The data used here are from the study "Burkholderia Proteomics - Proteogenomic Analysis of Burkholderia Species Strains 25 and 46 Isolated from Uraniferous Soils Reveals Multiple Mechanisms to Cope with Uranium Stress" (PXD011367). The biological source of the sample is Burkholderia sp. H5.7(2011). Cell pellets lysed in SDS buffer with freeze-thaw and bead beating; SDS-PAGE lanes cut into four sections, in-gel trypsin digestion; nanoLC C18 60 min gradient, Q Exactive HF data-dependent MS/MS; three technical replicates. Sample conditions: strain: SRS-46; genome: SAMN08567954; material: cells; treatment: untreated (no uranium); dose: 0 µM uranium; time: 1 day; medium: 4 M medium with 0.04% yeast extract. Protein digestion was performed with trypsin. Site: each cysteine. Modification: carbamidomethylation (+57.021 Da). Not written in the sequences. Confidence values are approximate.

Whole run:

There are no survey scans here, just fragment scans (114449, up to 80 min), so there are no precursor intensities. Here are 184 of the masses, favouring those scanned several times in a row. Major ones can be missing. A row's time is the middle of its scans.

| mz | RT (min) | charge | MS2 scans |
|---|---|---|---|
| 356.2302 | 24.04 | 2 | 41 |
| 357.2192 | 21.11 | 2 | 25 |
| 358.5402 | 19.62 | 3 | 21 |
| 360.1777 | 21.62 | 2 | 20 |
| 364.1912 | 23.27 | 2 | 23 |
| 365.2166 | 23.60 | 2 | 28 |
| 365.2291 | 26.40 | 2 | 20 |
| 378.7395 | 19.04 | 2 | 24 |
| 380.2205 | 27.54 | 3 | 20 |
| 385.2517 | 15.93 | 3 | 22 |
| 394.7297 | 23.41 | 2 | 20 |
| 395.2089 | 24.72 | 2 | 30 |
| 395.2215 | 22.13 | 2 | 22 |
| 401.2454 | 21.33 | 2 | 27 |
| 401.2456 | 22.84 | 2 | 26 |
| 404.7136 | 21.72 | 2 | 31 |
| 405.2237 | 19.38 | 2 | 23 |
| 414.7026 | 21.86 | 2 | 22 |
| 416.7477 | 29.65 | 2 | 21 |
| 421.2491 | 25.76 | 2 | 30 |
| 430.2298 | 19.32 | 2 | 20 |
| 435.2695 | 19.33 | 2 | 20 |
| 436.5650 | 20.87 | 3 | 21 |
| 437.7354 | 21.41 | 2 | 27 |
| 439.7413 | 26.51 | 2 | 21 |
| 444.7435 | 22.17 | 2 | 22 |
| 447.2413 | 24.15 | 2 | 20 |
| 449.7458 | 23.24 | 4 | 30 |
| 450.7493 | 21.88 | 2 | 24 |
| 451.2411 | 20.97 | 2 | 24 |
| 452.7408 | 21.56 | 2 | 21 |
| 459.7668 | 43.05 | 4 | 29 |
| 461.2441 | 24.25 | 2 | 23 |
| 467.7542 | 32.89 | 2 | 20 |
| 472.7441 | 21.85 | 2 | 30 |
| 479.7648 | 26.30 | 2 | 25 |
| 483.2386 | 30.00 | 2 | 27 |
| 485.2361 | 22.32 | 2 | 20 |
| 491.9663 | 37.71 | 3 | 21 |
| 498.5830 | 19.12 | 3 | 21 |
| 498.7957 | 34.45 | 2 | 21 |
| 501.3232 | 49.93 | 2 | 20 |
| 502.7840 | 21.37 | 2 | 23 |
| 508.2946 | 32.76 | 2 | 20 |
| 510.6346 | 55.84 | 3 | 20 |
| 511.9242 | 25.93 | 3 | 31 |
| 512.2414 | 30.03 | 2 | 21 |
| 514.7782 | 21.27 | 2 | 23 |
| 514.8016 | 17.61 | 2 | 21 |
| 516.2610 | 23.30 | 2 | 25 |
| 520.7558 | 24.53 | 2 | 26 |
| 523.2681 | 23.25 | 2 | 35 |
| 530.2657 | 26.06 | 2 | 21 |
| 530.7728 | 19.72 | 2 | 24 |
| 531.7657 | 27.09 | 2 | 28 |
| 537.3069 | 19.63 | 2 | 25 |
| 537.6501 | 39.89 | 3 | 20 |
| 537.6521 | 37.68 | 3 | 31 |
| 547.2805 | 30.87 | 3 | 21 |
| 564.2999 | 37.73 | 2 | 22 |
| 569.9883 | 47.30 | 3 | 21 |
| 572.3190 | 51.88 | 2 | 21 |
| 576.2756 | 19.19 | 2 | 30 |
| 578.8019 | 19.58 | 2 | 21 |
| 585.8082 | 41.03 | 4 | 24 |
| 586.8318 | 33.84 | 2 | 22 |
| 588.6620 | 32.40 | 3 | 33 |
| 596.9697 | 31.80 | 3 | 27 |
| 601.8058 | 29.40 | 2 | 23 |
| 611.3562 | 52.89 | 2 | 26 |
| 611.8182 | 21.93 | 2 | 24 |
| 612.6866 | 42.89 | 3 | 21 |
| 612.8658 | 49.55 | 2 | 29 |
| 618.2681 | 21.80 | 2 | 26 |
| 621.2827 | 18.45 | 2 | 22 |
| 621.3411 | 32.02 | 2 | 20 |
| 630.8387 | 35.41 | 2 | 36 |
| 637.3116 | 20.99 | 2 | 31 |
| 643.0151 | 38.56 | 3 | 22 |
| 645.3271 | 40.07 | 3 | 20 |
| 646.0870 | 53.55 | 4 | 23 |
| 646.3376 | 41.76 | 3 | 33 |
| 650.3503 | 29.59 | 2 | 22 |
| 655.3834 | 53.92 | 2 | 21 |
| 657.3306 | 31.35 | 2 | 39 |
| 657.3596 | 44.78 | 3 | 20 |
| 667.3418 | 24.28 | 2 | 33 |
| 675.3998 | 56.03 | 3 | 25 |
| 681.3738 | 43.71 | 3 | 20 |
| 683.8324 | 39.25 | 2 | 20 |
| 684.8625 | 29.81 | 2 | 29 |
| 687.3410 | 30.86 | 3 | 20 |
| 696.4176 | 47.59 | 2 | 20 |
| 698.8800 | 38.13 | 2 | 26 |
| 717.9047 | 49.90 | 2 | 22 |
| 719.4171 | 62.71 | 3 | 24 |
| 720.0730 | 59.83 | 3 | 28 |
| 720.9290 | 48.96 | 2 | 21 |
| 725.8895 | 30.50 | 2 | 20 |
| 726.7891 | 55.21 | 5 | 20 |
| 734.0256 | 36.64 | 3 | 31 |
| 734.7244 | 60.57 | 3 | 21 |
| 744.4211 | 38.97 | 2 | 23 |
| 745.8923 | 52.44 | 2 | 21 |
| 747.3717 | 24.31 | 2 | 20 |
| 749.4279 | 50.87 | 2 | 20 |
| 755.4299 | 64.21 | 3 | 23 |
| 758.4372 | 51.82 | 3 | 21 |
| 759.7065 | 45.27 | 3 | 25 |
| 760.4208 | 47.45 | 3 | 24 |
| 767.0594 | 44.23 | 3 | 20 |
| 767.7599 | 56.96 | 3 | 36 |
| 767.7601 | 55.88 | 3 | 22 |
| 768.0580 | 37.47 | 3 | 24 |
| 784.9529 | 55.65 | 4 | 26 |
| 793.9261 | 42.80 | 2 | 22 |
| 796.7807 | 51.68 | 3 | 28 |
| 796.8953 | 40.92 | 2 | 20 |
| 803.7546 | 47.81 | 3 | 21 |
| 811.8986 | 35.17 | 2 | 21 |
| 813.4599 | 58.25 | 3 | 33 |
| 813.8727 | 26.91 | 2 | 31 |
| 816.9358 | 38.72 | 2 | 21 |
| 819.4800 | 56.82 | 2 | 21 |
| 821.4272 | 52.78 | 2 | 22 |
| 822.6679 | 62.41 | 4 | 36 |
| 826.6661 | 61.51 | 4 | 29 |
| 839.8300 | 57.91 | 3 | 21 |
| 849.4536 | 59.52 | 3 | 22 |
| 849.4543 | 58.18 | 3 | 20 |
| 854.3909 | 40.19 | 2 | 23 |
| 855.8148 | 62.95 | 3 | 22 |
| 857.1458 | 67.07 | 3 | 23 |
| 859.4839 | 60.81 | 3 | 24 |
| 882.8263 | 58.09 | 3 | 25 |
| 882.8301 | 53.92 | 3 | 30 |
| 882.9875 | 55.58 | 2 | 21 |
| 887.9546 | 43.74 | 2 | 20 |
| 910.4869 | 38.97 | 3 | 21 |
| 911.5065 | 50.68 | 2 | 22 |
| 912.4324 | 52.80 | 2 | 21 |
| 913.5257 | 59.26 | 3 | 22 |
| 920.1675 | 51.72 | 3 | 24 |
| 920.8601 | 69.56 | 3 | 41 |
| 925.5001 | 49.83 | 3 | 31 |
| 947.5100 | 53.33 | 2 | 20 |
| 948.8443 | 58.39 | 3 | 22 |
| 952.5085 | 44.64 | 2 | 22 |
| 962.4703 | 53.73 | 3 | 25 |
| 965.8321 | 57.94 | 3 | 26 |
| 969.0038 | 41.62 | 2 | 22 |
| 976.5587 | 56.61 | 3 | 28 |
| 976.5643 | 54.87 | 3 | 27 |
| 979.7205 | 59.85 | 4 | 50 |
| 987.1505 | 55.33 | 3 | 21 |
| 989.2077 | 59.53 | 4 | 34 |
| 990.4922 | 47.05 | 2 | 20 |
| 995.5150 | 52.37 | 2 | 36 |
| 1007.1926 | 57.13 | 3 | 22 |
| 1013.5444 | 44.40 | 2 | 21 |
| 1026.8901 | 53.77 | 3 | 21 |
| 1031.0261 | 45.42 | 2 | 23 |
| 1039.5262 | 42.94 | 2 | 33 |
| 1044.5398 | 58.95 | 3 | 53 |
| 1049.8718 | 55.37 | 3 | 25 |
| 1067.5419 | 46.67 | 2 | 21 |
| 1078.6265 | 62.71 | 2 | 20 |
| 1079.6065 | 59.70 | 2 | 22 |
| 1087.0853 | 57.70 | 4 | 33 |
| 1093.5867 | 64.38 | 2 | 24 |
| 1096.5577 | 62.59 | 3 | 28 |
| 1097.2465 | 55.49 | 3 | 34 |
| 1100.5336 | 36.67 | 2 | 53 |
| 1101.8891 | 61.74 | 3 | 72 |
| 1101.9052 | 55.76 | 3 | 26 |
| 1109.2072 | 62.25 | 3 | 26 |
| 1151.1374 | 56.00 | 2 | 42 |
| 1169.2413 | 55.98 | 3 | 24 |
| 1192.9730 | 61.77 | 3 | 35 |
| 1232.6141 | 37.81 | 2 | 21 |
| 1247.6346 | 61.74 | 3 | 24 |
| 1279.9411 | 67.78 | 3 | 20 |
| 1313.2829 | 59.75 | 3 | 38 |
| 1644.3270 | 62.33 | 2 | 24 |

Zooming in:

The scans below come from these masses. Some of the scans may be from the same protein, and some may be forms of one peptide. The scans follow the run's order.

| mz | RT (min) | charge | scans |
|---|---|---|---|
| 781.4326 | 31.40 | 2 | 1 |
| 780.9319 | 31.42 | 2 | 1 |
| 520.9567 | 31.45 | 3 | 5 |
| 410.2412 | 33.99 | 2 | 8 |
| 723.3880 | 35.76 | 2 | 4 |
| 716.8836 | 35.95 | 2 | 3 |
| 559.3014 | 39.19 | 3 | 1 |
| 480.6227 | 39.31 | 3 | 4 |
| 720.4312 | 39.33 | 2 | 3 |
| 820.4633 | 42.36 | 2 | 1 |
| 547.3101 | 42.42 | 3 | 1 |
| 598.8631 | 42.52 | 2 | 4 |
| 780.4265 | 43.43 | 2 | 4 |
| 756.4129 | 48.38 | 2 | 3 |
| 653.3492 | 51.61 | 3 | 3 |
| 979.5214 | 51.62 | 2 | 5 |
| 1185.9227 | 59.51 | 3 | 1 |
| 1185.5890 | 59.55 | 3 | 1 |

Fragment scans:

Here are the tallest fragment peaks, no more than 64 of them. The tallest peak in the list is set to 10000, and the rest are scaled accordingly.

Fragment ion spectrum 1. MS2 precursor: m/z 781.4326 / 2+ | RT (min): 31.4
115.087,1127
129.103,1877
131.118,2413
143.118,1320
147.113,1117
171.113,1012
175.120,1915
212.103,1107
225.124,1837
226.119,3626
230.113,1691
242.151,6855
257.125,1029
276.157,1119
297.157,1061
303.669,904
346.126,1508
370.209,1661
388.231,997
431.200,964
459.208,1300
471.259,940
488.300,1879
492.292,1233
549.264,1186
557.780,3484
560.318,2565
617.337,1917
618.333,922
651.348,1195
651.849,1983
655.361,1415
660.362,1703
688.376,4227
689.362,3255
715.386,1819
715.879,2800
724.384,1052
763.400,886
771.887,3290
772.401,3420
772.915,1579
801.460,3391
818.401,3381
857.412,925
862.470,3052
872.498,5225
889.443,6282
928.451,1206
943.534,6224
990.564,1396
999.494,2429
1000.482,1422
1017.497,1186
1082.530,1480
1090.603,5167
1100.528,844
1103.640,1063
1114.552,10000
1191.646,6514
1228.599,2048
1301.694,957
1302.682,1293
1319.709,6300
Peptide: IQQTFAALAEQGRK selected as M+1 (almost certain)
From: Tryptophan synthase alpha chain (trpA, A0AA40R4I7, Burkholderia ubonensis)
Labelled peaks: 129.103 (y1-H2O), 147.113 (y1), 212.103 (int QT-H2O), 225.124 (b2-NH3), 230.113 (int QT), 242.151 (b2), 257.125 (int QQ), 370.209 (b3), 471.259 (b4), 488.300 (y4), 617.337 (y5), 651.348 (y12-H2O 2+), 651.849 (y12-NH3 2+), 660.362 (y12 2+), 688.376 (y6), 689.362 (b6), 715.386 (y13-H2O 2+), 715.879 (y13-NH3 2+), 724.384 (y13 2+), 801.460 (y7), 872.498 (y8), 943.534 (y9), 1090.603 (y10), 1191.646 (y11), 1301.694 (y12-H2O), 1302.682 (y12-NH3), 1319.709 (y12)

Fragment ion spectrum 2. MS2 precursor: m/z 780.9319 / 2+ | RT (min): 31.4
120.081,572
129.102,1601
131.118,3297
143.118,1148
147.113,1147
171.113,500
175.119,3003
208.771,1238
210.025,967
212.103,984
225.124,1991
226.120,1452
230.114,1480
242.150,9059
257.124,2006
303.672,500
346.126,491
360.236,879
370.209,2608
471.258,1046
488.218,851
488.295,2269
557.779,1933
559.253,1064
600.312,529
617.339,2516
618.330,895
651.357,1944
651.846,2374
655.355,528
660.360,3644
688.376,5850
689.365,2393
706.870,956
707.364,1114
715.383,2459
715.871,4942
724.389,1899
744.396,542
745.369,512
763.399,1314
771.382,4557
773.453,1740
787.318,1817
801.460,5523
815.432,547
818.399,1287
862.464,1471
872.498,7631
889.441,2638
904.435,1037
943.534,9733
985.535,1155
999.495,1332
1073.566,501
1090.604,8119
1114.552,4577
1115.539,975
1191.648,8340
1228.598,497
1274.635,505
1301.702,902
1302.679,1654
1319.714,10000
Peptide: IQQTFAALAEQGRK (almost certain)
From: Tryptophan synthase alpha chain (trpA, A0AA40R4I7, Burkholderia ubonensis)
Labelled peaks: 120.081 (immonium F), 129.102 (y1-H2O), 147.113 (y1), 212.103 (int QT-H2O), 225.124 (b2-NH3), 230.114 (int QT), 242.150 (b2), 257.124 (int QQ), 360.236 (y3), 370.209 (b3), 471.258 (b4), 488.295 (y4), 600.312 (b5-H2O), 617.339 (y5), 618.330 (b5), 651.357 (y12-H2O 2+), 651.846 (y12-NH3 2+), 660.360 (y12 2+), 688.376 (y6), 689.365 (b6), 715.383 (y13-H2O 2+), 715.871 (y13-NH3 2+), 724.389 (y13 2+), 801.460 (y7), 872.498 (y8), 943.534 (y9), 1073.566 (b10), 1090.604 (y10), 1191.648 (y11), 1301.702 (y12-H2O), 1302.679 (y12-NH3), 1319.714 (y12)

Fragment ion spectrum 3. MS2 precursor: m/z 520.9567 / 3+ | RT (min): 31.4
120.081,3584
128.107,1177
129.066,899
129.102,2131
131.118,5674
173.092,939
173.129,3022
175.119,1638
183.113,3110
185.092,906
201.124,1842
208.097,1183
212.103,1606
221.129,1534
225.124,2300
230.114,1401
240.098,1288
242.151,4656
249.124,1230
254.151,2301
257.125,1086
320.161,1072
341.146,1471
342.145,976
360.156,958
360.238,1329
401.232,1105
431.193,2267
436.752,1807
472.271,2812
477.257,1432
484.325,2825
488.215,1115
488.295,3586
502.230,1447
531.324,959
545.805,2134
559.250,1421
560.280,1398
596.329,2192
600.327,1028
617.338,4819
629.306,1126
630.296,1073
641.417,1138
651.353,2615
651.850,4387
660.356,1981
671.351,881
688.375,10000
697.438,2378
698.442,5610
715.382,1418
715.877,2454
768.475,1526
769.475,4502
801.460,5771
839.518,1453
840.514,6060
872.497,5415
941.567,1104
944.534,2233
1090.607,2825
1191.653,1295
The same neutral mass as scan 2, in a different charge state and at about the same time. The peaks in common include scan 2's y4, y5, y6, y7, y8, y10, y11 and y12 2+.
Peptide: IQQTFAALAEQGRK (almost certain)
From: Tryptophan synthase alpha chain (trpA, A0AA40R4I7, Burkholderia ubonensis)
Labelled peaks: 120.081 (immonium F), 129.102 (y1-H2O), 212.103 (int QT-H2O), 221.129 (int TF-CO), 225.124 (b2-NH3), 230.114 (int QT), 242.151 (b2), 249.124 (int TF), 257.125 (int QQ), 320.161 (int TFA), 360.238 (y3), 401.232 (y7 2+), 436.752 (y8 2+), 472.271 (y9 2+), 488.295 (y4), 545.805 (y10 2+), 596.329 (y11 2+), 617.338 (y5), 651.353 (y12-H2O 2+), 651.850 (y12-NH3 2+), 660.356 (y12 2+), 671.351 (b6-H2O), 688.375 (y6), 715.382 (y13-H2O 2+), 715.877 (y13-NH3 2+), 801.460 (y7), 872.497 (y8), 1090.607 (y10), 1191.653 (y11)

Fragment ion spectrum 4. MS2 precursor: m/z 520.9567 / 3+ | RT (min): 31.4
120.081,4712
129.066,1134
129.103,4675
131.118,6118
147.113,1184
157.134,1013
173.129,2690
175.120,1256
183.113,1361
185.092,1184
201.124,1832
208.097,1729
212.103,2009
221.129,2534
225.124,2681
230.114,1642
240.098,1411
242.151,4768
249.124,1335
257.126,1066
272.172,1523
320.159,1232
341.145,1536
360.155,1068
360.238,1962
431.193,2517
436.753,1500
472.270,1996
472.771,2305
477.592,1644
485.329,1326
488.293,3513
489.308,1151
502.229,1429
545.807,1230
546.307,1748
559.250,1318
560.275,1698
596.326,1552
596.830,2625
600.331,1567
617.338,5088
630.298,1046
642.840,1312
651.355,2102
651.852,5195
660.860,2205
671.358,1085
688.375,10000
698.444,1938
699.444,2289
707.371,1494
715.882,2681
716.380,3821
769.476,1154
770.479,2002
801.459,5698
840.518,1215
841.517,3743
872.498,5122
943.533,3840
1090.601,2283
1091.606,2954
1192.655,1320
The same precursor as scan 3 and at about the same time. The peaks in common include scan 3's y6, y7, y8, y8 2+, y9 2+, y10, y10 2+ and y11 2+.
Peptide: IQQTFAALAEQGRK (almost certain)
From: Tryptophan synthase alpha chain (trpA, A0AA40R4I7, Burkholderia ubonensis)
Labelled peaks: 120.081 (immonium F), 129.103 (y1-H2O), 147.113 (y1), 212.103 (int QT-H2O), 221.129 (int TF-CO), 225.124 (b2-NH3), 230.114 (int QT), 242.151 (b2), 249.124 (int TF), 257.126 (int QQ), 320.159 (int TFA), 360.238 (y3), 436.753 (y8 2+), 472.270 (y9 2+), 472.771 (y9 2+ isotope), 488.293 (y4), 545.807 (y10 2+), 596.326 (y11 2+), 617.338 (y5), 651.355 (y12-H2O 2+), 671.358 (b6-H2O), 688.375 (y6), 715.882 (y13-NH3 2+), 716.380 (y13-NH3 2+ isotope), 801.459 (y7), 872.498 (y8), 943.533 (y9), 1090.601 (y10), 1091.606 (y10 isotope)

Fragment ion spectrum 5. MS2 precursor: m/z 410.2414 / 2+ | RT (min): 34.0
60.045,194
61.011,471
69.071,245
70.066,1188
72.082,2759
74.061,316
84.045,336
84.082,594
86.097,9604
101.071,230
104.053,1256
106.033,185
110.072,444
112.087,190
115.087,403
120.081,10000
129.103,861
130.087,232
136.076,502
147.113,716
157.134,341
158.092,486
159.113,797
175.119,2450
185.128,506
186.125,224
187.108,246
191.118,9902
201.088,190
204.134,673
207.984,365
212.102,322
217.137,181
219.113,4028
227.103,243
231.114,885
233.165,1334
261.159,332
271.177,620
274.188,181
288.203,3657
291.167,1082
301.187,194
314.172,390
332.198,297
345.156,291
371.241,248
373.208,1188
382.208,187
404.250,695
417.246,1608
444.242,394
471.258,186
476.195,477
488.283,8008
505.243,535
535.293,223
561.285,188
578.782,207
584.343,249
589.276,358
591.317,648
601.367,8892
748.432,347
Peptide: AFIAELR (highly likely)
From: a variant or close relative of Tryptophan synthase alpha chain (trpA, A0AA40R4I7, Burkholderia ubonensis)
Labelled peaks: 84.045 (immonium E-H2O), 86.097 (immonium L/I), 112.087 (immonium R-NH3), 120.081 (immonium F), 157.134 (int IA-CO), 158.092 (y1-NH3), 175.119 (y1), 185.128 (int IA), 191.118 (a2), 201.088 (int AE), 219.113 (b2), 233.165 (int FI-CO), 261.159 (int FI), 271.177 (y2-NH3), 288.203 (y2), 301.187 (y5 2+), 314.172 (int IAE), 332.198 (b3), 417.246 (y3), 471.258 (y4-NH3), 488.283 (y4), 584.343 (y5-NH3), 601.367 (y5), 748.432 (y6)

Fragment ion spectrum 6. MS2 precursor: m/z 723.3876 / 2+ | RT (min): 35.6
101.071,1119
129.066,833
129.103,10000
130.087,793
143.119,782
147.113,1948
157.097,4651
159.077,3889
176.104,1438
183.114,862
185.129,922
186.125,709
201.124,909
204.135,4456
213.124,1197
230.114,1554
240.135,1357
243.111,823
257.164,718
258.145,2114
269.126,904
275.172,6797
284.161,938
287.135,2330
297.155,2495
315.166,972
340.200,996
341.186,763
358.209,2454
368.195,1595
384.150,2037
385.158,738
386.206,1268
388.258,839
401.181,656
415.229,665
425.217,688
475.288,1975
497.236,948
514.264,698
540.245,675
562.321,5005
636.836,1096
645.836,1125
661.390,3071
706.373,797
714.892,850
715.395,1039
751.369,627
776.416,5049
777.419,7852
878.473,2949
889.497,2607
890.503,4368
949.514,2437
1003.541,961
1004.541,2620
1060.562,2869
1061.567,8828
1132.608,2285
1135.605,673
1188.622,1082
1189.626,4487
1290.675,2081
Peptide: GVTGAGNLDVSSIAGK (almost certain)
From: Tryptophan synthase alpha chain (trpA, A0AA40R4I7, Burkholderia ubonensis)
Labelled peaks: 101.071 (int GA-CO), 129.066 (int GA), 129.103 (a2), 130.087 (y1-NH3), 147.113 (y1), 157.097 (b2), 159.077 (int TG), 183.114 (int VT-H2O), 185.129 (int IA), 186.125 (y2-H2O), 201.124 (int VT), 204.135 (y2), 230.114 (int TGA), 240.135 (b3-H2O), 243.111 (int AGN), 257.164 (y3-H2O), 258.145 (b3), 275.172 (y3), 287.135 (int TGAG), 297.155 (b4-H2O), 315.166 (b4), 358.209 (a5), 368.195 (b5-H2O), 386.206 (b5), 388.258 (y4), 425.217 (b6-H2O), 475.288 (y5), 540.245 (b7-NH3), 562.321 (y6), 661.390 (y7), 776.416 (y8), 889.497 (y9), 1003.541 (y10), 1060.562 (y11), 1188.622 (y13)

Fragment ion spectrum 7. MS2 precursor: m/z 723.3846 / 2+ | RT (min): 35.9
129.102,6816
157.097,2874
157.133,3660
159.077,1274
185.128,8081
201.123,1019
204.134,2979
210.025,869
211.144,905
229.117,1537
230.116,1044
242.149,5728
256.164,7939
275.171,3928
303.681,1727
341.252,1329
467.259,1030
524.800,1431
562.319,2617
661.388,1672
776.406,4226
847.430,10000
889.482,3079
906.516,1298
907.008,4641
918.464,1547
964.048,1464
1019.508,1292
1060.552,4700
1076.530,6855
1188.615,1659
The same precursor as scan 6 and at about the same time. Shared peaks include that scan's b2, y2, y3, y6, y7, y8, y11 and y13.
Peptide: GVTGAGNLDVSSIAGK (almost certain)
From: Tryptophan synthase alpha chain (trpA, A0AA40R4I7, Burkholderia ubonensis)
Labelled peaks: 129.102 (a2), 157.097 (b2), 204.134 (y2), 242.149 (int IAG), 275.171 (y3), 562.319 (y6), 661.388 (y7), 776.406 (y8), 1060.552 (y11), 1188.615 (y13)

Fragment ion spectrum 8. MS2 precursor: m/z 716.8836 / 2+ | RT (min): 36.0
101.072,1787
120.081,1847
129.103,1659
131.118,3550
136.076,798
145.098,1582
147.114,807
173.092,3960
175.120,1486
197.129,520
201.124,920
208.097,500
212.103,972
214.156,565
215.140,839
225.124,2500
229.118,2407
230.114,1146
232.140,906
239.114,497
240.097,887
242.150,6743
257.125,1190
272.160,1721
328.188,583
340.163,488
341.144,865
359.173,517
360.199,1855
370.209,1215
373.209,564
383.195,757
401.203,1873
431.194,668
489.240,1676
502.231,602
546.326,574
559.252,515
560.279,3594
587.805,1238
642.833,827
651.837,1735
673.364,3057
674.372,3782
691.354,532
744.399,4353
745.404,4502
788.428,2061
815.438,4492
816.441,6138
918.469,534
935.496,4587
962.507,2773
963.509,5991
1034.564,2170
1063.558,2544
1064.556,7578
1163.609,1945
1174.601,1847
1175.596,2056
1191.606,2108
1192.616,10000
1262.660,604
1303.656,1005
Relative to scan 3, the neutral mass is about 128.10 Da lighter. The peaks in common include scan 3's b2. Shifted by that mass: scan 3's y3 to 232.140 (y2 here), y4 to 360.199 (y3 here), y5 to 489.240 (y4 here), y6 to 560.279 (y5 here), y7 to 673.364 (y6 here).
Peptide: IQQTFAALAEQGR (almost certain)
From: Tryptophan synthase alpha chain (trpA, A0AA40R4I7, Burkholderia ubonensis)
Labelled peaks: 101.072 (immonium Q), 120.081 (immonium F), 175.120 (y1), 214.156 (a2), 225.124 (b2-NH3), 232.140 (y2), 242.150 (b2), 360.199 (y3), 370.209 (b3), 489.240 (y4), 560.279 (y5), 673.364 (y6), 744.399 (y7), 815.438 (y8), 962.507 (y9), 1063.558 (y10), 1191.606 (y11)

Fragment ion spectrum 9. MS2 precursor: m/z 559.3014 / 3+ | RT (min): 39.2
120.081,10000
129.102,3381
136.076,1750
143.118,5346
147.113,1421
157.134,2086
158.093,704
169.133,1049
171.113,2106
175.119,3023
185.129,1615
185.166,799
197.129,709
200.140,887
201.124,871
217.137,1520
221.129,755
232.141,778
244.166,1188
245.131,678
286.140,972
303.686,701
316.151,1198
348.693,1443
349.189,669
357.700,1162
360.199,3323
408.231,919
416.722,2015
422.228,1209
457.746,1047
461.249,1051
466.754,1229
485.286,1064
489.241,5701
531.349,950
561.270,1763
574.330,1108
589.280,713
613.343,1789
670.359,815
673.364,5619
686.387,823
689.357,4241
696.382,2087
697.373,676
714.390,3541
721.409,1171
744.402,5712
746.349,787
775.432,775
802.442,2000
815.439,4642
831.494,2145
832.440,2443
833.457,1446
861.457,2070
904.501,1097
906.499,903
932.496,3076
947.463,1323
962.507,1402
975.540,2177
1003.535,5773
Against scan 8, this peptide measures about 243.13 Da heavier. Recurring here: scan 8's y1, y2, y3, y4, y6, y7, y8 and y9. Shifted by that mass: that scan's b2 to 485.286 (b4 here), b3 to 613.343 (b5 here).
Peptide: SRIQQTFAALAEQGR (almost certain)
From: Tryptophan synthase alpha chain (trpA, A0AA40R4I7, Burkholderia ubonensis)
Labelled peaks: 120.081 (immonium F), 157.134 (int AL-CO), 158.093 (y1-NH3), 175.119 (y1), 185.129 (int AL), 232.141 (y2), 348.693 (b6-H2O 2+), 349.189 (b6-NH3 2+), 357.700 (b6 2+), 360.199 (y3), 422.228 (b7-H2O 2+), 457.746 (b8-H2O 2+), 466.754 (b8 2+), 485.286 (b4), 489.241 (y4), 613.343 (b5), 673.364 (y6), 696.382 (b6-H2O), 714.390 (b6), 744.402 (y7), 815.439 (y8), 861.457 (b7), 904.501 (a8), 932.496 (b8), 962.507 (y9), 975.540 (a9), 1003.535 (b9)

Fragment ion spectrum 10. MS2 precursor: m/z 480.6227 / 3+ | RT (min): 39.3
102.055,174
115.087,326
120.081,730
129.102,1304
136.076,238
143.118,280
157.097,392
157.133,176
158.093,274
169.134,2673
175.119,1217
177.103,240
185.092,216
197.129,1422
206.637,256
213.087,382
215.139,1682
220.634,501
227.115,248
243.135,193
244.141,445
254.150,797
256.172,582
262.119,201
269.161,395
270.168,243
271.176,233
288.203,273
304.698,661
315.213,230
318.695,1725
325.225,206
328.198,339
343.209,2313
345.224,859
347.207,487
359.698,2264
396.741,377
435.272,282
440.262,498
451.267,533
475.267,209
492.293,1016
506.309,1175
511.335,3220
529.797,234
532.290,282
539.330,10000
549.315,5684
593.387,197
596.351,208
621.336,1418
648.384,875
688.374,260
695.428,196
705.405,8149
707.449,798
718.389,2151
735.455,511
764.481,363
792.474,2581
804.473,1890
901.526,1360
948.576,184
Peptide: SRVPVPVGVGFGIR (almost certain)
From: Tryptophan synthase alpha chain (trpA, A0AA40R4I7, Burkholderia ubonensis)
Labelled peaks: 120.081 (immonium F), 129.102 (int VG-CO), 157.097 (int VG), 158.093 (y1-NH3), 169.134 (int VP-CO), 175.119 (y1), 197.129 (int VP), 220.634 (b4 2+), 227.115 (b2-NH3), 244.141 (b2), 254.150 (int PVG), 262.119 (int GFG), 270.168 (b5 2+), 271.176 (y2-NH3), 288.203 (y2), 315.213 (a3), 318.695 (b6 2+), 328.198 (y3-NH3), 343.209 (b3), 345.224 (y3), 396.741 (b8 2+), 440.262 (b4), 451.267 (y9 2+), 475.267 (y4-NH3), 492.293 (y4), 511.335 (a5), 532.290 (y5-NH3), 539.330 (b5), 549.315 (y5), 648.384 (y6), 688.374 (y7-NH3), 705.405 (y7), 735.455 (b7), 764.481 (a8), 792.474 (b8), 804.473 (y8), 901.526 (y9)

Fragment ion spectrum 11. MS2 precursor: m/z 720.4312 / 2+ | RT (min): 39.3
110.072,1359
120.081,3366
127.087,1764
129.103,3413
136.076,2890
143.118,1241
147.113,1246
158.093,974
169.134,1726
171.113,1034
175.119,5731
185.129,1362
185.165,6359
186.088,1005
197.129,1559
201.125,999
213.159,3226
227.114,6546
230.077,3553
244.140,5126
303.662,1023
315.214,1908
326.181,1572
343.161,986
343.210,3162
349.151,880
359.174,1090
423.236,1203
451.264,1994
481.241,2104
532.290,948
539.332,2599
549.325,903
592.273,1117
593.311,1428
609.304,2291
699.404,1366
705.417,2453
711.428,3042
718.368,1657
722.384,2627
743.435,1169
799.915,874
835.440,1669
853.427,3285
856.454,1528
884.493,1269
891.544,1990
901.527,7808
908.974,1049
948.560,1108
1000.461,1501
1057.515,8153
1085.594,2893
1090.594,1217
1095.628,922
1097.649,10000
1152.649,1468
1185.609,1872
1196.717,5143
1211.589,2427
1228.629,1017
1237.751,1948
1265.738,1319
Same neutral mass as scan 10, at another charge and at about the same time. Shared peaks include that scan's b2, b3, b5, y1, y9 and y9 2+.
Peptide: SRVPVPVGVGFGIR (almost certain)
From: Tryptophan synthase alpha chain (trpA, A0AA40R4I7, Burkholderia ubonensis)
Labelled peaks: 120.081 (immonium F), 143.118 (int GI-CO), 158.093 (y1-NH3), 169.134 (int VP-CO), 171.113 (int GI), 175.119 (y1), 197.129 (int VP), 227.114 (b2-NH3), 244.140 (b2), 315.214 (a3), 326.181 (b3-NH3), 343.210 (b3), 423.236 (b4-NH3), 451.264 (y9 2+), 532.290 (y5-NH3), 539.332 (b5), 711.428 (prec-H2O 2+), 884.493 (y9-NH3), 891.544 (b9), 901.527 (y9), 948.560 (b10), 1095.628 (b11), 1097.649 (y11), 1152.649 (b12), 1196.717 (y12), 1237.751 (a13), 1265.738 (b13)

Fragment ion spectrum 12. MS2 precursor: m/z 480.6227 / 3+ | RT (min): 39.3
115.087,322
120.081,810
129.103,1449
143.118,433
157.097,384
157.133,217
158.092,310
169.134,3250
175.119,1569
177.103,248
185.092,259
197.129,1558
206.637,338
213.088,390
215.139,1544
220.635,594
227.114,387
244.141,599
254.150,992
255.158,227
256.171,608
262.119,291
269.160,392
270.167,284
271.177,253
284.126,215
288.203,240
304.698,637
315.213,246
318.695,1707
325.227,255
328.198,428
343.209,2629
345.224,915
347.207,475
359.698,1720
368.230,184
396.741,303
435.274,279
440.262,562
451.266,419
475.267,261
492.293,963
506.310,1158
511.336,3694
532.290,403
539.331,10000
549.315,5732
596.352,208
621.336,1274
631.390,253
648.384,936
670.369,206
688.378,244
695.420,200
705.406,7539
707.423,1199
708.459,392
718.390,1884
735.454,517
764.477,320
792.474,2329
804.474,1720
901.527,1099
The same precursor as scan 10 and at about the same time. The peaks in common include that scan's y3, y4, y5, y6, y7, y8, y9 and y9 2+.
Peptide: SRVPVPVGVGFGIR (almost certain)
From: Tryptophan synthase alpha chain (trpA, A0AA40R4I7, Burkholderia ubonensis)
Labelled peaks: 120.081 (immonium F), 129.103 (int VG-CO), 157.097 (int VG), 158.092 (y1-NH3), 169.134 (int VP-CO), 175.119 (y1), 197.129 (int VP), 220.635 (b4 2+), 227.114 (b2-NH3), 244.141 (b2), 254.150 (int PVG), 262.119 (int GFG), 270.167 (b5 2+), 271.177 (y2-NH3), 288.203 (y2), 315.213 (a3), 318.695 (b6 2+), 328.198 (y3-NH3), 343.209 (b3), 345.224 (y3), 368.230 (b7 2+), 396.741 (b8 2+), 440.262 (b4), 451.266 (y9 2+), 475.267 (y4-NH3), 492.293 (y4), 511.336 (a5), 532.290 (y5-NH3), 539.331 (b5), 549.315 (y5), 648.384 (y6), 688.378 (y7-NH3), 705.406 (y7), 735.454 (b7), 764.477 (a8), 792.474 (b8), 804.474 (y8), 901.527 (y9)

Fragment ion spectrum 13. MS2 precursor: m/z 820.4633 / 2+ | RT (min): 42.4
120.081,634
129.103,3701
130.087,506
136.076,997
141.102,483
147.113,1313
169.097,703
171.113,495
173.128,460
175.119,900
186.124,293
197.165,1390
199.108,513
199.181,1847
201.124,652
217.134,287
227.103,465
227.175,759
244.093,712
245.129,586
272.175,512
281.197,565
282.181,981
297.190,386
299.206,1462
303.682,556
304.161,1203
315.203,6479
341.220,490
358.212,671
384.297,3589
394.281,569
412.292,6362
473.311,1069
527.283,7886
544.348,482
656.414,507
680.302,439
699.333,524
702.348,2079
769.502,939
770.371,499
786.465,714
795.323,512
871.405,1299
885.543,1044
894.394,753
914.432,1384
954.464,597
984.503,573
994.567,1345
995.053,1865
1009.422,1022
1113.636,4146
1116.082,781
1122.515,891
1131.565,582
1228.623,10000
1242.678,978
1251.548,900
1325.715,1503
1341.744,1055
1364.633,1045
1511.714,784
Peptide: KGLIPFITAGDPDPAK (almost certain)
From: Tryptophan synthase alpha chain (trpA, A0AA40R4I7, Burkholderia ubonensis)
Labelled peaks: 120.081 (immonium F), 129.103 (y1-H2O), 130.087 (y1-NH3), 147.113 (y1), 169.097 (b2-NH3), 171.113 (int GL), 186.124 (b2), 199.181 (int LI-CO), 201.124 (y2-NH3), 217.134 (int PF-CO), 227.175 (int LI), 244.093 (int AGD), 245.129 (int PF), 281.197 (b3-H2O), 282.181 (b3-NH3), 299.206 (b3), 315.203 (y3), 358.212 (int IPF), 384.297 (a4), 394.281 (b4-H2O), 412.292 (b4), 527.283 (y5), 656.414 (b6), 699.333 (y7), 769.502 (b7), 770.371 (y8), 984.503 (y10), 1113.636 (b11), 1131.565 (y11), 1228.623 (y12), 1325.715 (b13)

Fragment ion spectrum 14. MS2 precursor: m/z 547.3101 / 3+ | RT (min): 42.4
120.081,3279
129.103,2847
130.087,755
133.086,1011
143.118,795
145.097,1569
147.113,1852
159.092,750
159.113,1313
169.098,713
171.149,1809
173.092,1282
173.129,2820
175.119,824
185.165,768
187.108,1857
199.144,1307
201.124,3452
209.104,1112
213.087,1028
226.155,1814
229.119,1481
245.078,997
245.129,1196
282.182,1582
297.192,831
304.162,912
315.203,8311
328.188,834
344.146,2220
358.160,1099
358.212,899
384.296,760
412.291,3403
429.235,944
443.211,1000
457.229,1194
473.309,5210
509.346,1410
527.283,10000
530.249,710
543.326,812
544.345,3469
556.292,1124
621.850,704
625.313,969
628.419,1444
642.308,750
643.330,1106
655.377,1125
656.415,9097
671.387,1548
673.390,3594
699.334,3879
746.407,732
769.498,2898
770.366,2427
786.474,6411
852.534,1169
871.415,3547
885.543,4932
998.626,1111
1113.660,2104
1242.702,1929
The same neutral mass as scan 13, at another charge and at about the same time. Shared peaks include scan 13's b4, b6, b7, y1, y3, y5, y7 and y8.
Peptide: KGLIPFITAGDPDPAK (almost certain)
From: Tryptophan synthase alpha chain (trpA, A0AA40R4I7, Burkholderia ubonensis)
Labelled peaks: 120.081 (immonium F), 129.103 (y1-H2O), 130.087 (y1-NH3), 145.097 (int TA-CO), 147.113 (y1), 169.098 (b2-NH3), 173.092 (int TA), 201.124 (y2-NH3), 213.087 (int DP), 245.129 (int PF), 282.182 (b3-NH3), 297.192 (y3-H2O), 315.203 (y3), 358.212 (int IPF), 384.296 (a4), 412.291 (b4), 509.346 (b5), 527.283 (y5), 628.419 (a6), 642.308 (y6), 656.415 (b6), 699.334 (y7), 769.498 (b7), 770.366 (y8), 852.534 (b8-H2O), 871.415 (y9)
Probable co-eluting peptide: LSVVEDIVLEAPKTK (3+, m/z 547.66): 473.309 (y4), 544.345 (y5), 643.330 (b6), 673.390 (y6), 786.474 (y7), 885.543 (y8), 998.626 (y9), 1113.660 (y10), 1242.702 (y11)

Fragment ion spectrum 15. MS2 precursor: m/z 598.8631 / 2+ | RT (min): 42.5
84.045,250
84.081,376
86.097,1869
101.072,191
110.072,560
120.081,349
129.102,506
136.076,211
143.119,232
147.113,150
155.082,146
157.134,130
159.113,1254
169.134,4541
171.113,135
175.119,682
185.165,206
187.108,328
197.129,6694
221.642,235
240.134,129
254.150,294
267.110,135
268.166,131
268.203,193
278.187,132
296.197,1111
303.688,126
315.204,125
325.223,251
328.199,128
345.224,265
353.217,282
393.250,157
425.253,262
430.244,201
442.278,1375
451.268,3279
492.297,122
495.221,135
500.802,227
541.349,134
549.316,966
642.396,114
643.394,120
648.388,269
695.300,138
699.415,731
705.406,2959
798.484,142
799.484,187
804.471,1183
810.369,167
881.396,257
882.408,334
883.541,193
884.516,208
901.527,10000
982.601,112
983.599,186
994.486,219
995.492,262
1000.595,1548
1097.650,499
Compared with scan 10, the neutral mass is about 243.13 Da lighter. The peaks in common include that scan's y3, y4, y5, y6, y7, y8, y9 and y9 2+. Moved by the same mass: scan 10's b4 to 197.129 (b2 here), b5 to 296.197 (b3 here).
Peptide: VPVPVGVGFGIR (almost certain)
From: Tryptophan synthase alpha chain (trpA, A0AA40R4I7, Burkholderia ubonensis)
Labelled peaks: 86.097 (immonium L/I), 120.081 (immonium F), 143.119 (int GI-CO), 169.134 (a2), 171.113 (int GI), 175.119 (y1), 197.129 (b2), 254.150 (int PVG), 268.203 (a3), 278.187 (b3-H2O), 296.197 (b3), 328.199 (y3-NH3), 345.224 (y3), 353.217 (int VPVG), 393.250 (b4), 451.268 (y9 2+), 492.297 (y4), 500.802 (y10 2+), 549.316 (y5), 648.388 (y6), 705.406 (y7), 804.471 (y8), 901.527 (y9), 1000.595 (y10), 1097.650 (y11)

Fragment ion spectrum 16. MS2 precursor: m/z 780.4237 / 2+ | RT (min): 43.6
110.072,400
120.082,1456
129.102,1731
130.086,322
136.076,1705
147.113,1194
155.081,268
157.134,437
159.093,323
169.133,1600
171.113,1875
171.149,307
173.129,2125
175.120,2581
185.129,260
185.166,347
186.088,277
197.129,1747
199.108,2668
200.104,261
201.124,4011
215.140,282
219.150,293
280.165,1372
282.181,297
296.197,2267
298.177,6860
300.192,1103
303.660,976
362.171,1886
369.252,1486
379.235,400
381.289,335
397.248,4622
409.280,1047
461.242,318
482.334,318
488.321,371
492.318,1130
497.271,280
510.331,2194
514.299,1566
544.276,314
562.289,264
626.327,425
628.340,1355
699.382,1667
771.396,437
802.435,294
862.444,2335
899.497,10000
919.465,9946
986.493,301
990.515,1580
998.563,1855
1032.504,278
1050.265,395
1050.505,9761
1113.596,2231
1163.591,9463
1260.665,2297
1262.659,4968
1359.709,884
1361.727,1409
Peptide: TPVVLMGYANPIER (almost certain)
From: Tryptophan synthase alpha chain (trpA, A0AA40R4I7, Burkholderia ubonensis)
Labelled peaks: 136.076 (immonium Y), 169.133 (int PV-CO), 171.113 (a2), 175.120 (y1), 186.088 (int AN), 197.129 (int PV), 199.108 (b2), 280.165 (b3-H2O), 296.197 (int PVV), 298.177 (b3), 369.252 (a4), 379.235 (b4-H2O), 397.248 (b4), 409.280 (int PVVL), 482.334 (a5), 492.318 (b5-H2O), 497.271 (y4-NH3), 510.331 (b5), 514.299 (y4), 628.340 (y5), 699.382 (y6), 862.444 (y7), 919.465 (y8), 1032.504 (y9-H2O), 1050.505 (y9), 1163.591 (y10), 1262.659 (y11), 1361.727 (y12)
Probable co-eluting peptide: TVVFDVPAQDVITR (2+, m/z 780.43): 201.124 (b2), 300.192 (b3), 488.321 (y4), 562.289 (b5), 899.497 (y8), 998.563 (y9), 1113.596 (y10), 1260.665 (y11)

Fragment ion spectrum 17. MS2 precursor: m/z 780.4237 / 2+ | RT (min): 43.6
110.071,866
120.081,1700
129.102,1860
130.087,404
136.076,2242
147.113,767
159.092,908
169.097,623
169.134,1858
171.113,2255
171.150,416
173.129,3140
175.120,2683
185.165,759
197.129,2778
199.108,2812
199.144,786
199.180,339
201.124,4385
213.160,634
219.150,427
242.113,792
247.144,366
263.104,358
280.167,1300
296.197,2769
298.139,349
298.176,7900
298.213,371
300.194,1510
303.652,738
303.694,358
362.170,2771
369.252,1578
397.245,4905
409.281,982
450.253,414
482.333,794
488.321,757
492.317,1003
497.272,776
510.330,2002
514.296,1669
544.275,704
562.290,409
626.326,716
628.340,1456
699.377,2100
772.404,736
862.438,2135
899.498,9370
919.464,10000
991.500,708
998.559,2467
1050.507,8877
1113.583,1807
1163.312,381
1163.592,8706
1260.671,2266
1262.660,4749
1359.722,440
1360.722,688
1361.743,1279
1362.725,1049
The same precursor as scan 16 and at about the same time. The peaks in common include that scan's y5, y6, y7, y8, y9, y10, y11 and y12.
Peptide: TPVVLMGYANPIER (almost certain)
From: Tryptophan synthase alpha chain (trpA, A0AA40R4I7, Burkholderia ubonensis)
Labelled peaks: 136.076 (immonium Y), 169.134 (int PV-CO), 171.113 (a2), 171.150 (int VV-CO), 175.120 (y1), 185.165 (int VL-CO), 197.129 (int PV), 199.108 (b2), 199.144 (int VV), 213.160 (int VL), 280.167 (b3-H2O), 296.197 (int PVV), 298.176 (b3), 369.252 (a4), 397.245 (b4), 409.281 (int PVVL), 482.333 (a5), 492.317 (b5-H2O), 497.272 (y4-NH3), 510.330 (b5), 514.296 (y4), 628.340 (y5), 699.377 (y6), 862.438 (y7), 919.464 (y8), 1050.507 (y9), 1163.592 (y10), 1262.660 (y11), 1361.743 (y12)
Probable co-eluting peptide: TVVFDVPAQDVITR (2+, m/z 780.43): 201.124 (b2), 300.194 (b3), 488.321 (y4), 562.290 (b5), 899.498 (y8), 998.559 (y9), 1359.722 (y12)

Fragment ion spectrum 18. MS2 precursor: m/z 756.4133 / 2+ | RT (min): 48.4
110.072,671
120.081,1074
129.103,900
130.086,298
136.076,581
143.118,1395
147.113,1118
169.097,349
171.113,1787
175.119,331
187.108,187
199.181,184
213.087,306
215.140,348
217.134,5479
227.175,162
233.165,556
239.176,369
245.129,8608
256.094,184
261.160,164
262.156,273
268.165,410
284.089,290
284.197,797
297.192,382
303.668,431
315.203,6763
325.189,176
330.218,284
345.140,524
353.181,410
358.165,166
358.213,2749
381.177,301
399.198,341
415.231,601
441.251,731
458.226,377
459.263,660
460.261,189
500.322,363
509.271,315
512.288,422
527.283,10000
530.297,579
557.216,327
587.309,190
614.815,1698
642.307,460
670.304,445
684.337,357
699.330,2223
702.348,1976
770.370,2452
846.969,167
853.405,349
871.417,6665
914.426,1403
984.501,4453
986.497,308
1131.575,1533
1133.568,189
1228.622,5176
Compared with scan 14, this peptide measures about 128.10 Da lighter. Recurring here: scan 14's y1, y3, y5, y6, y7, y8 and y9. Shifted by that mass: scan 14's b4 to 284.197 (b3 here).
Peptide: GLIPFITAGDPDPAK (almost certain)
From: Tryptophan synthase alpha chain (trpA, A0AA40R4I7, Burkholderia ubonensis)
Labelled peaks: 120.081 (immonium F), 129.103 (y1-H2O), 130.086 (y1-NH3), 143.118 (a2), 147.113 (y1), 169.097 (int PA), 171.113 (b2), 199.181 (int LI-CO), 213.087 (int DP), 215.140 (int IT), 217.134 (int PF-CO), 227.175 (int LI), 233.165 (int FI-CO), 245.129 (int PF), 261.160 (int FI), 284.197 (b3), 297.192 (y3-H2O), 315.203 (y3), 345.140 (int TAGD), 358.213 (int IPF), 381.177 (int PDPA), 459.263 (int PFIT), 509.271 (y5-H2O), 527.283 (y5), 530.297 (int PFITA), 614.815 (y12 2+), 642.307 (y6), 699.330 (y7), 770.370 (y8), 853.405 (y9-H2O), 871.417 (y9), 984.501 (y10), 1131.575 (y11), 1228.622 (y12)

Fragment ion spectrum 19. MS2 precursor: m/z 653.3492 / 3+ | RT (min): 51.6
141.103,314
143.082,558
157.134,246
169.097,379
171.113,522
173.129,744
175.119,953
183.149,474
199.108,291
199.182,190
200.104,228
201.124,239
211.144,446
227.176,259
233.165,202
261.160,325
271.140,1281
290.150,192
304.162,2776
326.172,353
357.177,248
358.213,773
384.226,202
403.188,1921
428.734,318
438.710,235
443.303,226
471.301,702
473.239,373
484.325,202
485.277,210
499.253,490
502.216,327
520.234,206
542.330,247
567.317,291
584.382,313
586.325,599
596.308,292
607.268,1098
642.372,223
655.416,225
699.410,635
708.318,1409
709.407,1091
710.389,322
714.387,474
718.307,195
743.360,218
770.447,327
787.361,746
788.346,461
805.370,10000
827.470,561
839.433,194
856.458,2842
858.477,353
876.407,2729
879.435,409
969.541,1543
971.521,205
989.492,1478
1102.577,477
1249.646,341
Peptide: AAQIDPIFLLAPTSTDER (almost certain)
From: Tryptophan synthase alpha chain (trpA, A0AA40R4I7, Burkholderia ubonensis)
Labelled peaks: 141.103 (int AP-CO), 143.082 (b2), 169.097 (int AP), 171.113 (int PT-CO), 175.119 (y1), 183.149 (int PI-CO), 199.108 (int PT), 199.182 (int LL-CO), 200.104 (int AQ), 211.144 (int PI), 227.176 (int LL), 233.165 (int IF-CO), 261.160 (int IF), 271.140 (b3), 304.162 (y2), 326.172 (int IDP), 357.177 (int QID), 358.213 (int PIF), 384.226 (b4), 403.188 (y7 2+), 438.710 (y8 2+), 471.301 (int PIFL), 473.239 (int DPIF), 499.253 (b5), 502.216 (int PTSTD), 520.234 (y4), 584.382 (int PIFLL), 596.308 (b6), 607.268 (y5), 655.416 (int PIFLLA), 708.318 (y6), 787.361 (y7-H2O), 788.346 (y7-NH3), 805.370 (y7), 839.433 (b8-NH3), 856.458 (b8), 876.407 (y8), 969.541 (b9), 989.492 (y9), 1102.577 (y10), 1249.646 (y11)

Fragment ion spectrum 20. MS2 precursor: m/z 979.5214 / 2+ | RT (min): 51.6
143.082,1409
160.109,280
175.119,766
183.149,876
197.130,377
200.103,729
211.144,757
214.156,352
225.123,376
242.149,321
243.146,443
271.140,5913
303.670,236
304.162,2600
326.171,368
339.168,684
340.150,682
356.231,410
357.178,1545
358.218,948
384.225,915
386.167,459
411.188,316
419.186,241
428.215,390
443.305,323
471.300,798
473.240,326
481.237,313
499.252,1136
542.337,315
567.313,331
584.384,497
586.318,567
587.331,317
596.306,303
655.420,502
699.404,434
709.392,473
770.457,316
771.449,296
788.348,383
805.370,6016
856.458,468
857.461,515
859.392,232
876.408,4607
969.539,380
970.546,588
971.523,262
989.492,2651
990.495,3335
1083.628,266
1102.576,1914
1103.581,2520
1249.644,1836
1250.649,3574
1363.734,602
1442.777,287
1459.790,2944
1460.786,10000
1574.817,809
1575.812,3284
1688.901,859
Same neutral mass as scan 19, in a different charge state and at about the same time. Shared peaks include scan 19's b9, y1, y2, y7, y8, y9, y10 and y11.
Peptide: AAQIDPIFLLAPTSTDER (almost certain)
From: Tryptophan synthase alpha chain (trpA, A0AA40R4I7, Burkholderia ubonensis)
Labelled peaks: 143.082 (b2), 175.119 (y1), 183.149 (int PI-CO), 200.103 (int AQ), 211.144 (int PI), 214.156 (int QI-CO), 242.149 (int QI), 243.146 (a3), 271.140 (b3), 304.162 (y2), 326.171 (int IDP), 356.231 (a4), 357.178 (int QID), 384.225 (b4), 419.186 (y3), 428.215 (int AQID), 471.300 (int PIFL), 473.240 (int DPIF), 481.237 (b5-H2O), 499.252 (b5), 584.384 (int PIFLL), 596.306 (b6), 655.420 (int PIFLLA), 709.392 (b7), 788.348 (y7-NH3), 805.370 (y7), 856.458 (b8), 857.461 (b8 isotope), 876.408 (y8), 969.539 (b9), 989.492 (y9), 1102.576 (y10), 1103.581 (y10 isotope), 1249.644 (y11), 1459.790 (y13), 1574.817 (y14)

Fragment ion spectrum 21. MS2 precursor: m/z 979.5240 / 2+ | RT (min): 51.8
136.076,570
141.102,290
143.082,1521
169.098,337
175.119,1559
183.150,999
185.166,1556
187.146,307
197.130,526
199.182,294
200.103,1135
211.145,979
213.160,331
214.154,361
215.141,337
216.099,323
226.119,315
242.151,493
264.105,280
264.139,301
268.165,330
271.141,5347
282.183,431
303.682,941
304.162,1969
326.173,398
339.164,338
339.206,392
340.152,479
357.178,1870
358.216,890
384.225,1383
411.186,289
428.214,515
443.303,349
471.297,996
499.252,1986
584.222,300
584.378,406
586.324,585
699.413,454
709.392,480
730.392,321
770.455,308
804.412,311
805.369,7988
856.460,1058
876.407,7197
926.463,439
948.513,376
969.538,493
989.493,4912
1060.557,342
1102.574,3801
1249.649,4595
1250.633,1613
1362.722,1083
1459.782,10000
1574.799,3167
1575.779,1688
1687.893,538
Same precursor as scan 20 and at about the same time. Recurring here: scan 20's y2, y7, y8, y9, y10, y11, y13 and y14.
Peptide: AAQIDPIFLLAPTSTDER (almost certain)
From: Tryptophan synthase alpha chain (trpA, A0AA40R4I7, Burkholderia ubonensis)
Labelled peaks: 141.102 (int AP-CO), 143.082 (b2), 169.098 (int AP), 175.119 (y1), 183.150 (int PI-CO), 200.103 (int AQ), 211.145 (int PI), 214.154 (int QI-CO), 242.151 (int QI), 271.141 (b3), 282.183 (int LAP), 304.162 (y2), 326.173 (int IDP), 357.178 (int QID), 358.216 (int PIF), 384.225 (b4), 428.214 (int AQID), 471.297 (int PIFL), 499.252 (b5), 584.378 (int PIFLL), 709.392 (b7), 730.392 (y13 2+), 805.369 (y7), 856.460 (b8), 876.407 (y8), 969.538 (b9), 989.493 (y9), 1102.574 (y10), 1249.649 (y11), 1362.722 (y12), 1459.782 (y13), 1574.799 (y14), 1687.893 (y15)

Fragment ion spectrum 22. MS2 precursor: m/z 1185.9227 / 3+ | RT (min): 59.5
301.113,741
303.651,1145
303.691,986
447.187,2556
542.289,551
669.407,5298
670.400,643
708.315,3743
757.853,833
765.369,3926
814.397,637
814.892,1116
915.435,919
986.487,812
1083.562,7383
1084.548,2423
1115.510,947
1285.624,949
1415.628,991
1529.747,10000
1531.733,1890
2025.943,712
Peptide: TVDFMHALAEGGADVIELGVPFSDPMADGPVIQR selected as M+1 (highly likely)
From: Tryptophan synthase alpha chain (trpA, A0AA40R4I7, Burkholderia ubonensis)
Labelled peaks: 301.113 (int GGAD), 447.187 (int PFSD), 542.289 (y10 2+), 669.407 (y6), 708.315 (b14 2+), 757.853 (b15 2+), 765.369 (y14 2+), 814.397 (b16 2+), 814.892 (b16 2+ isotope), 915.435 (b8), 986.487 (b9), 1083.562 (y10), 1115.510 (b10), 1285.624 (y12), 1415.628 (b14), 1529.747 (y14)

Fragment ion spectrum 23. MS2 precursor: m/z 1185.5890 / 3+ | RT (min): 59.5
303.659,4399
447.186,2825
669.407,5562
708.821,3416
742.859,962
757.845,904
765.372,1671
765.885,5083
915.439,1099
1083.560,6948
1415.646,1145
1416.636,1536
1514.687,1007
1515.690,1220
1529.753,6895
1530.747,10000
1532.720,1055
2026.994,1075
Peptide: TVDFMHALAEGGADVIELGVPFSDPMADGPVIQR (about even)
From: Tryptophan synthase alpha chain (trpA, A0AA40R4I7, Burkholderia ubonensis), if the peptide is right
Labelled peaks: 447.186 (int PFSD), 669.407 (y6), 757.845 (b15 2+), 765.372 (y14 2+), 915.439 (b8), 1083.560 (y10), 1415.646 (b14), 1514.687 (b15), 1515.690 (b15 isotope), 1529.753 (y14), 1530.747 (y14 isotope)

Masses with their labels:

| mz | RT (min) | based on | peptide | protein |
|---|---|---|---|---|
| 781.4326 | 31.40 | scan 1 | IQQTFAALAEQGRK selected as M+1 | trpA |
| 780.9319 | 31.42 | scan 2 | IQQTFAALAEQGRK | trpA |
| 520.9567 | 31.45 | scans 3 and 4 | IQQTFAALAEQGRK | trpA |
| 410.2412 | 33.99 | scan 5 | AFIAELR | a variant or close relative of trpA |
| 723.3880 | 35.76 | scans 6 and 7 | GVTGAGNLDVSSIAGK | trpA |
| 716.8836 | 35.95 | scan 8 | IQQTFAALAEQGR | trpA |
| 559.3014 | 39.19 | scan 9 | SRIQQTFAALAEQGR | trpA |
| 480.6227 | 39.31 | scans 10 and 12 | SRVPVPVGVGFGIR | trpA |
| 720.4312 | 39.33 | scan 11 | SRVPVPVGVGFGIR | trpA |
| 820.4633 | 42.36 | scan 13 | KGLIPFITAGDPDPAK | trpA |
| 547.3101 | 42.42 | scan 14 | KGLIPFITAGDPDPAK | trpA |
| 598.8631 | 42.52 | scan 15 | VPVPVGVGFGIR | trpA |
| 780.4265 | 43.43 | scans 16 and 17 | TPVVLMGYANPIER | trpA |
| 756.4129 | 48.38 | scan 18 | GLIPFITAGDPDPAK | trpA |
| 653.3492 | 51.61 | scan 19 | AAQIDPIFLLAPTSTDER | trpA |
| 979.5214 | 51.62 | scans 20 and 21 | AAQIDPIFLLAPTSTDER | trpA |
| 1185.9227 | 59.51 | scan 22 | TVDFMHALAEGGADVIELGVPFSDPMADGPVIQR selected as M+1 | trpA |
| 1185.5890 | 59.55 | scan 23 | TVDFMHALAEGGADVIELGVPFSDPMADGPVIQR (uncertain) | trpA, if the peptide is right |

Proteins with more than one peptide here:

- Scans 1, 2, 3, 4, 5, 6, 7, 8, 9, 10, 11, 12, 13, 14, 15, 16, 17, 18, 19, 20, 21 and 22: 12 peptides of Tryptophan synthase alpha chain (trpA, A0AA40R4I7, Burkholderia ubonensis) or of its close relatives. Scan 23 may belong here too.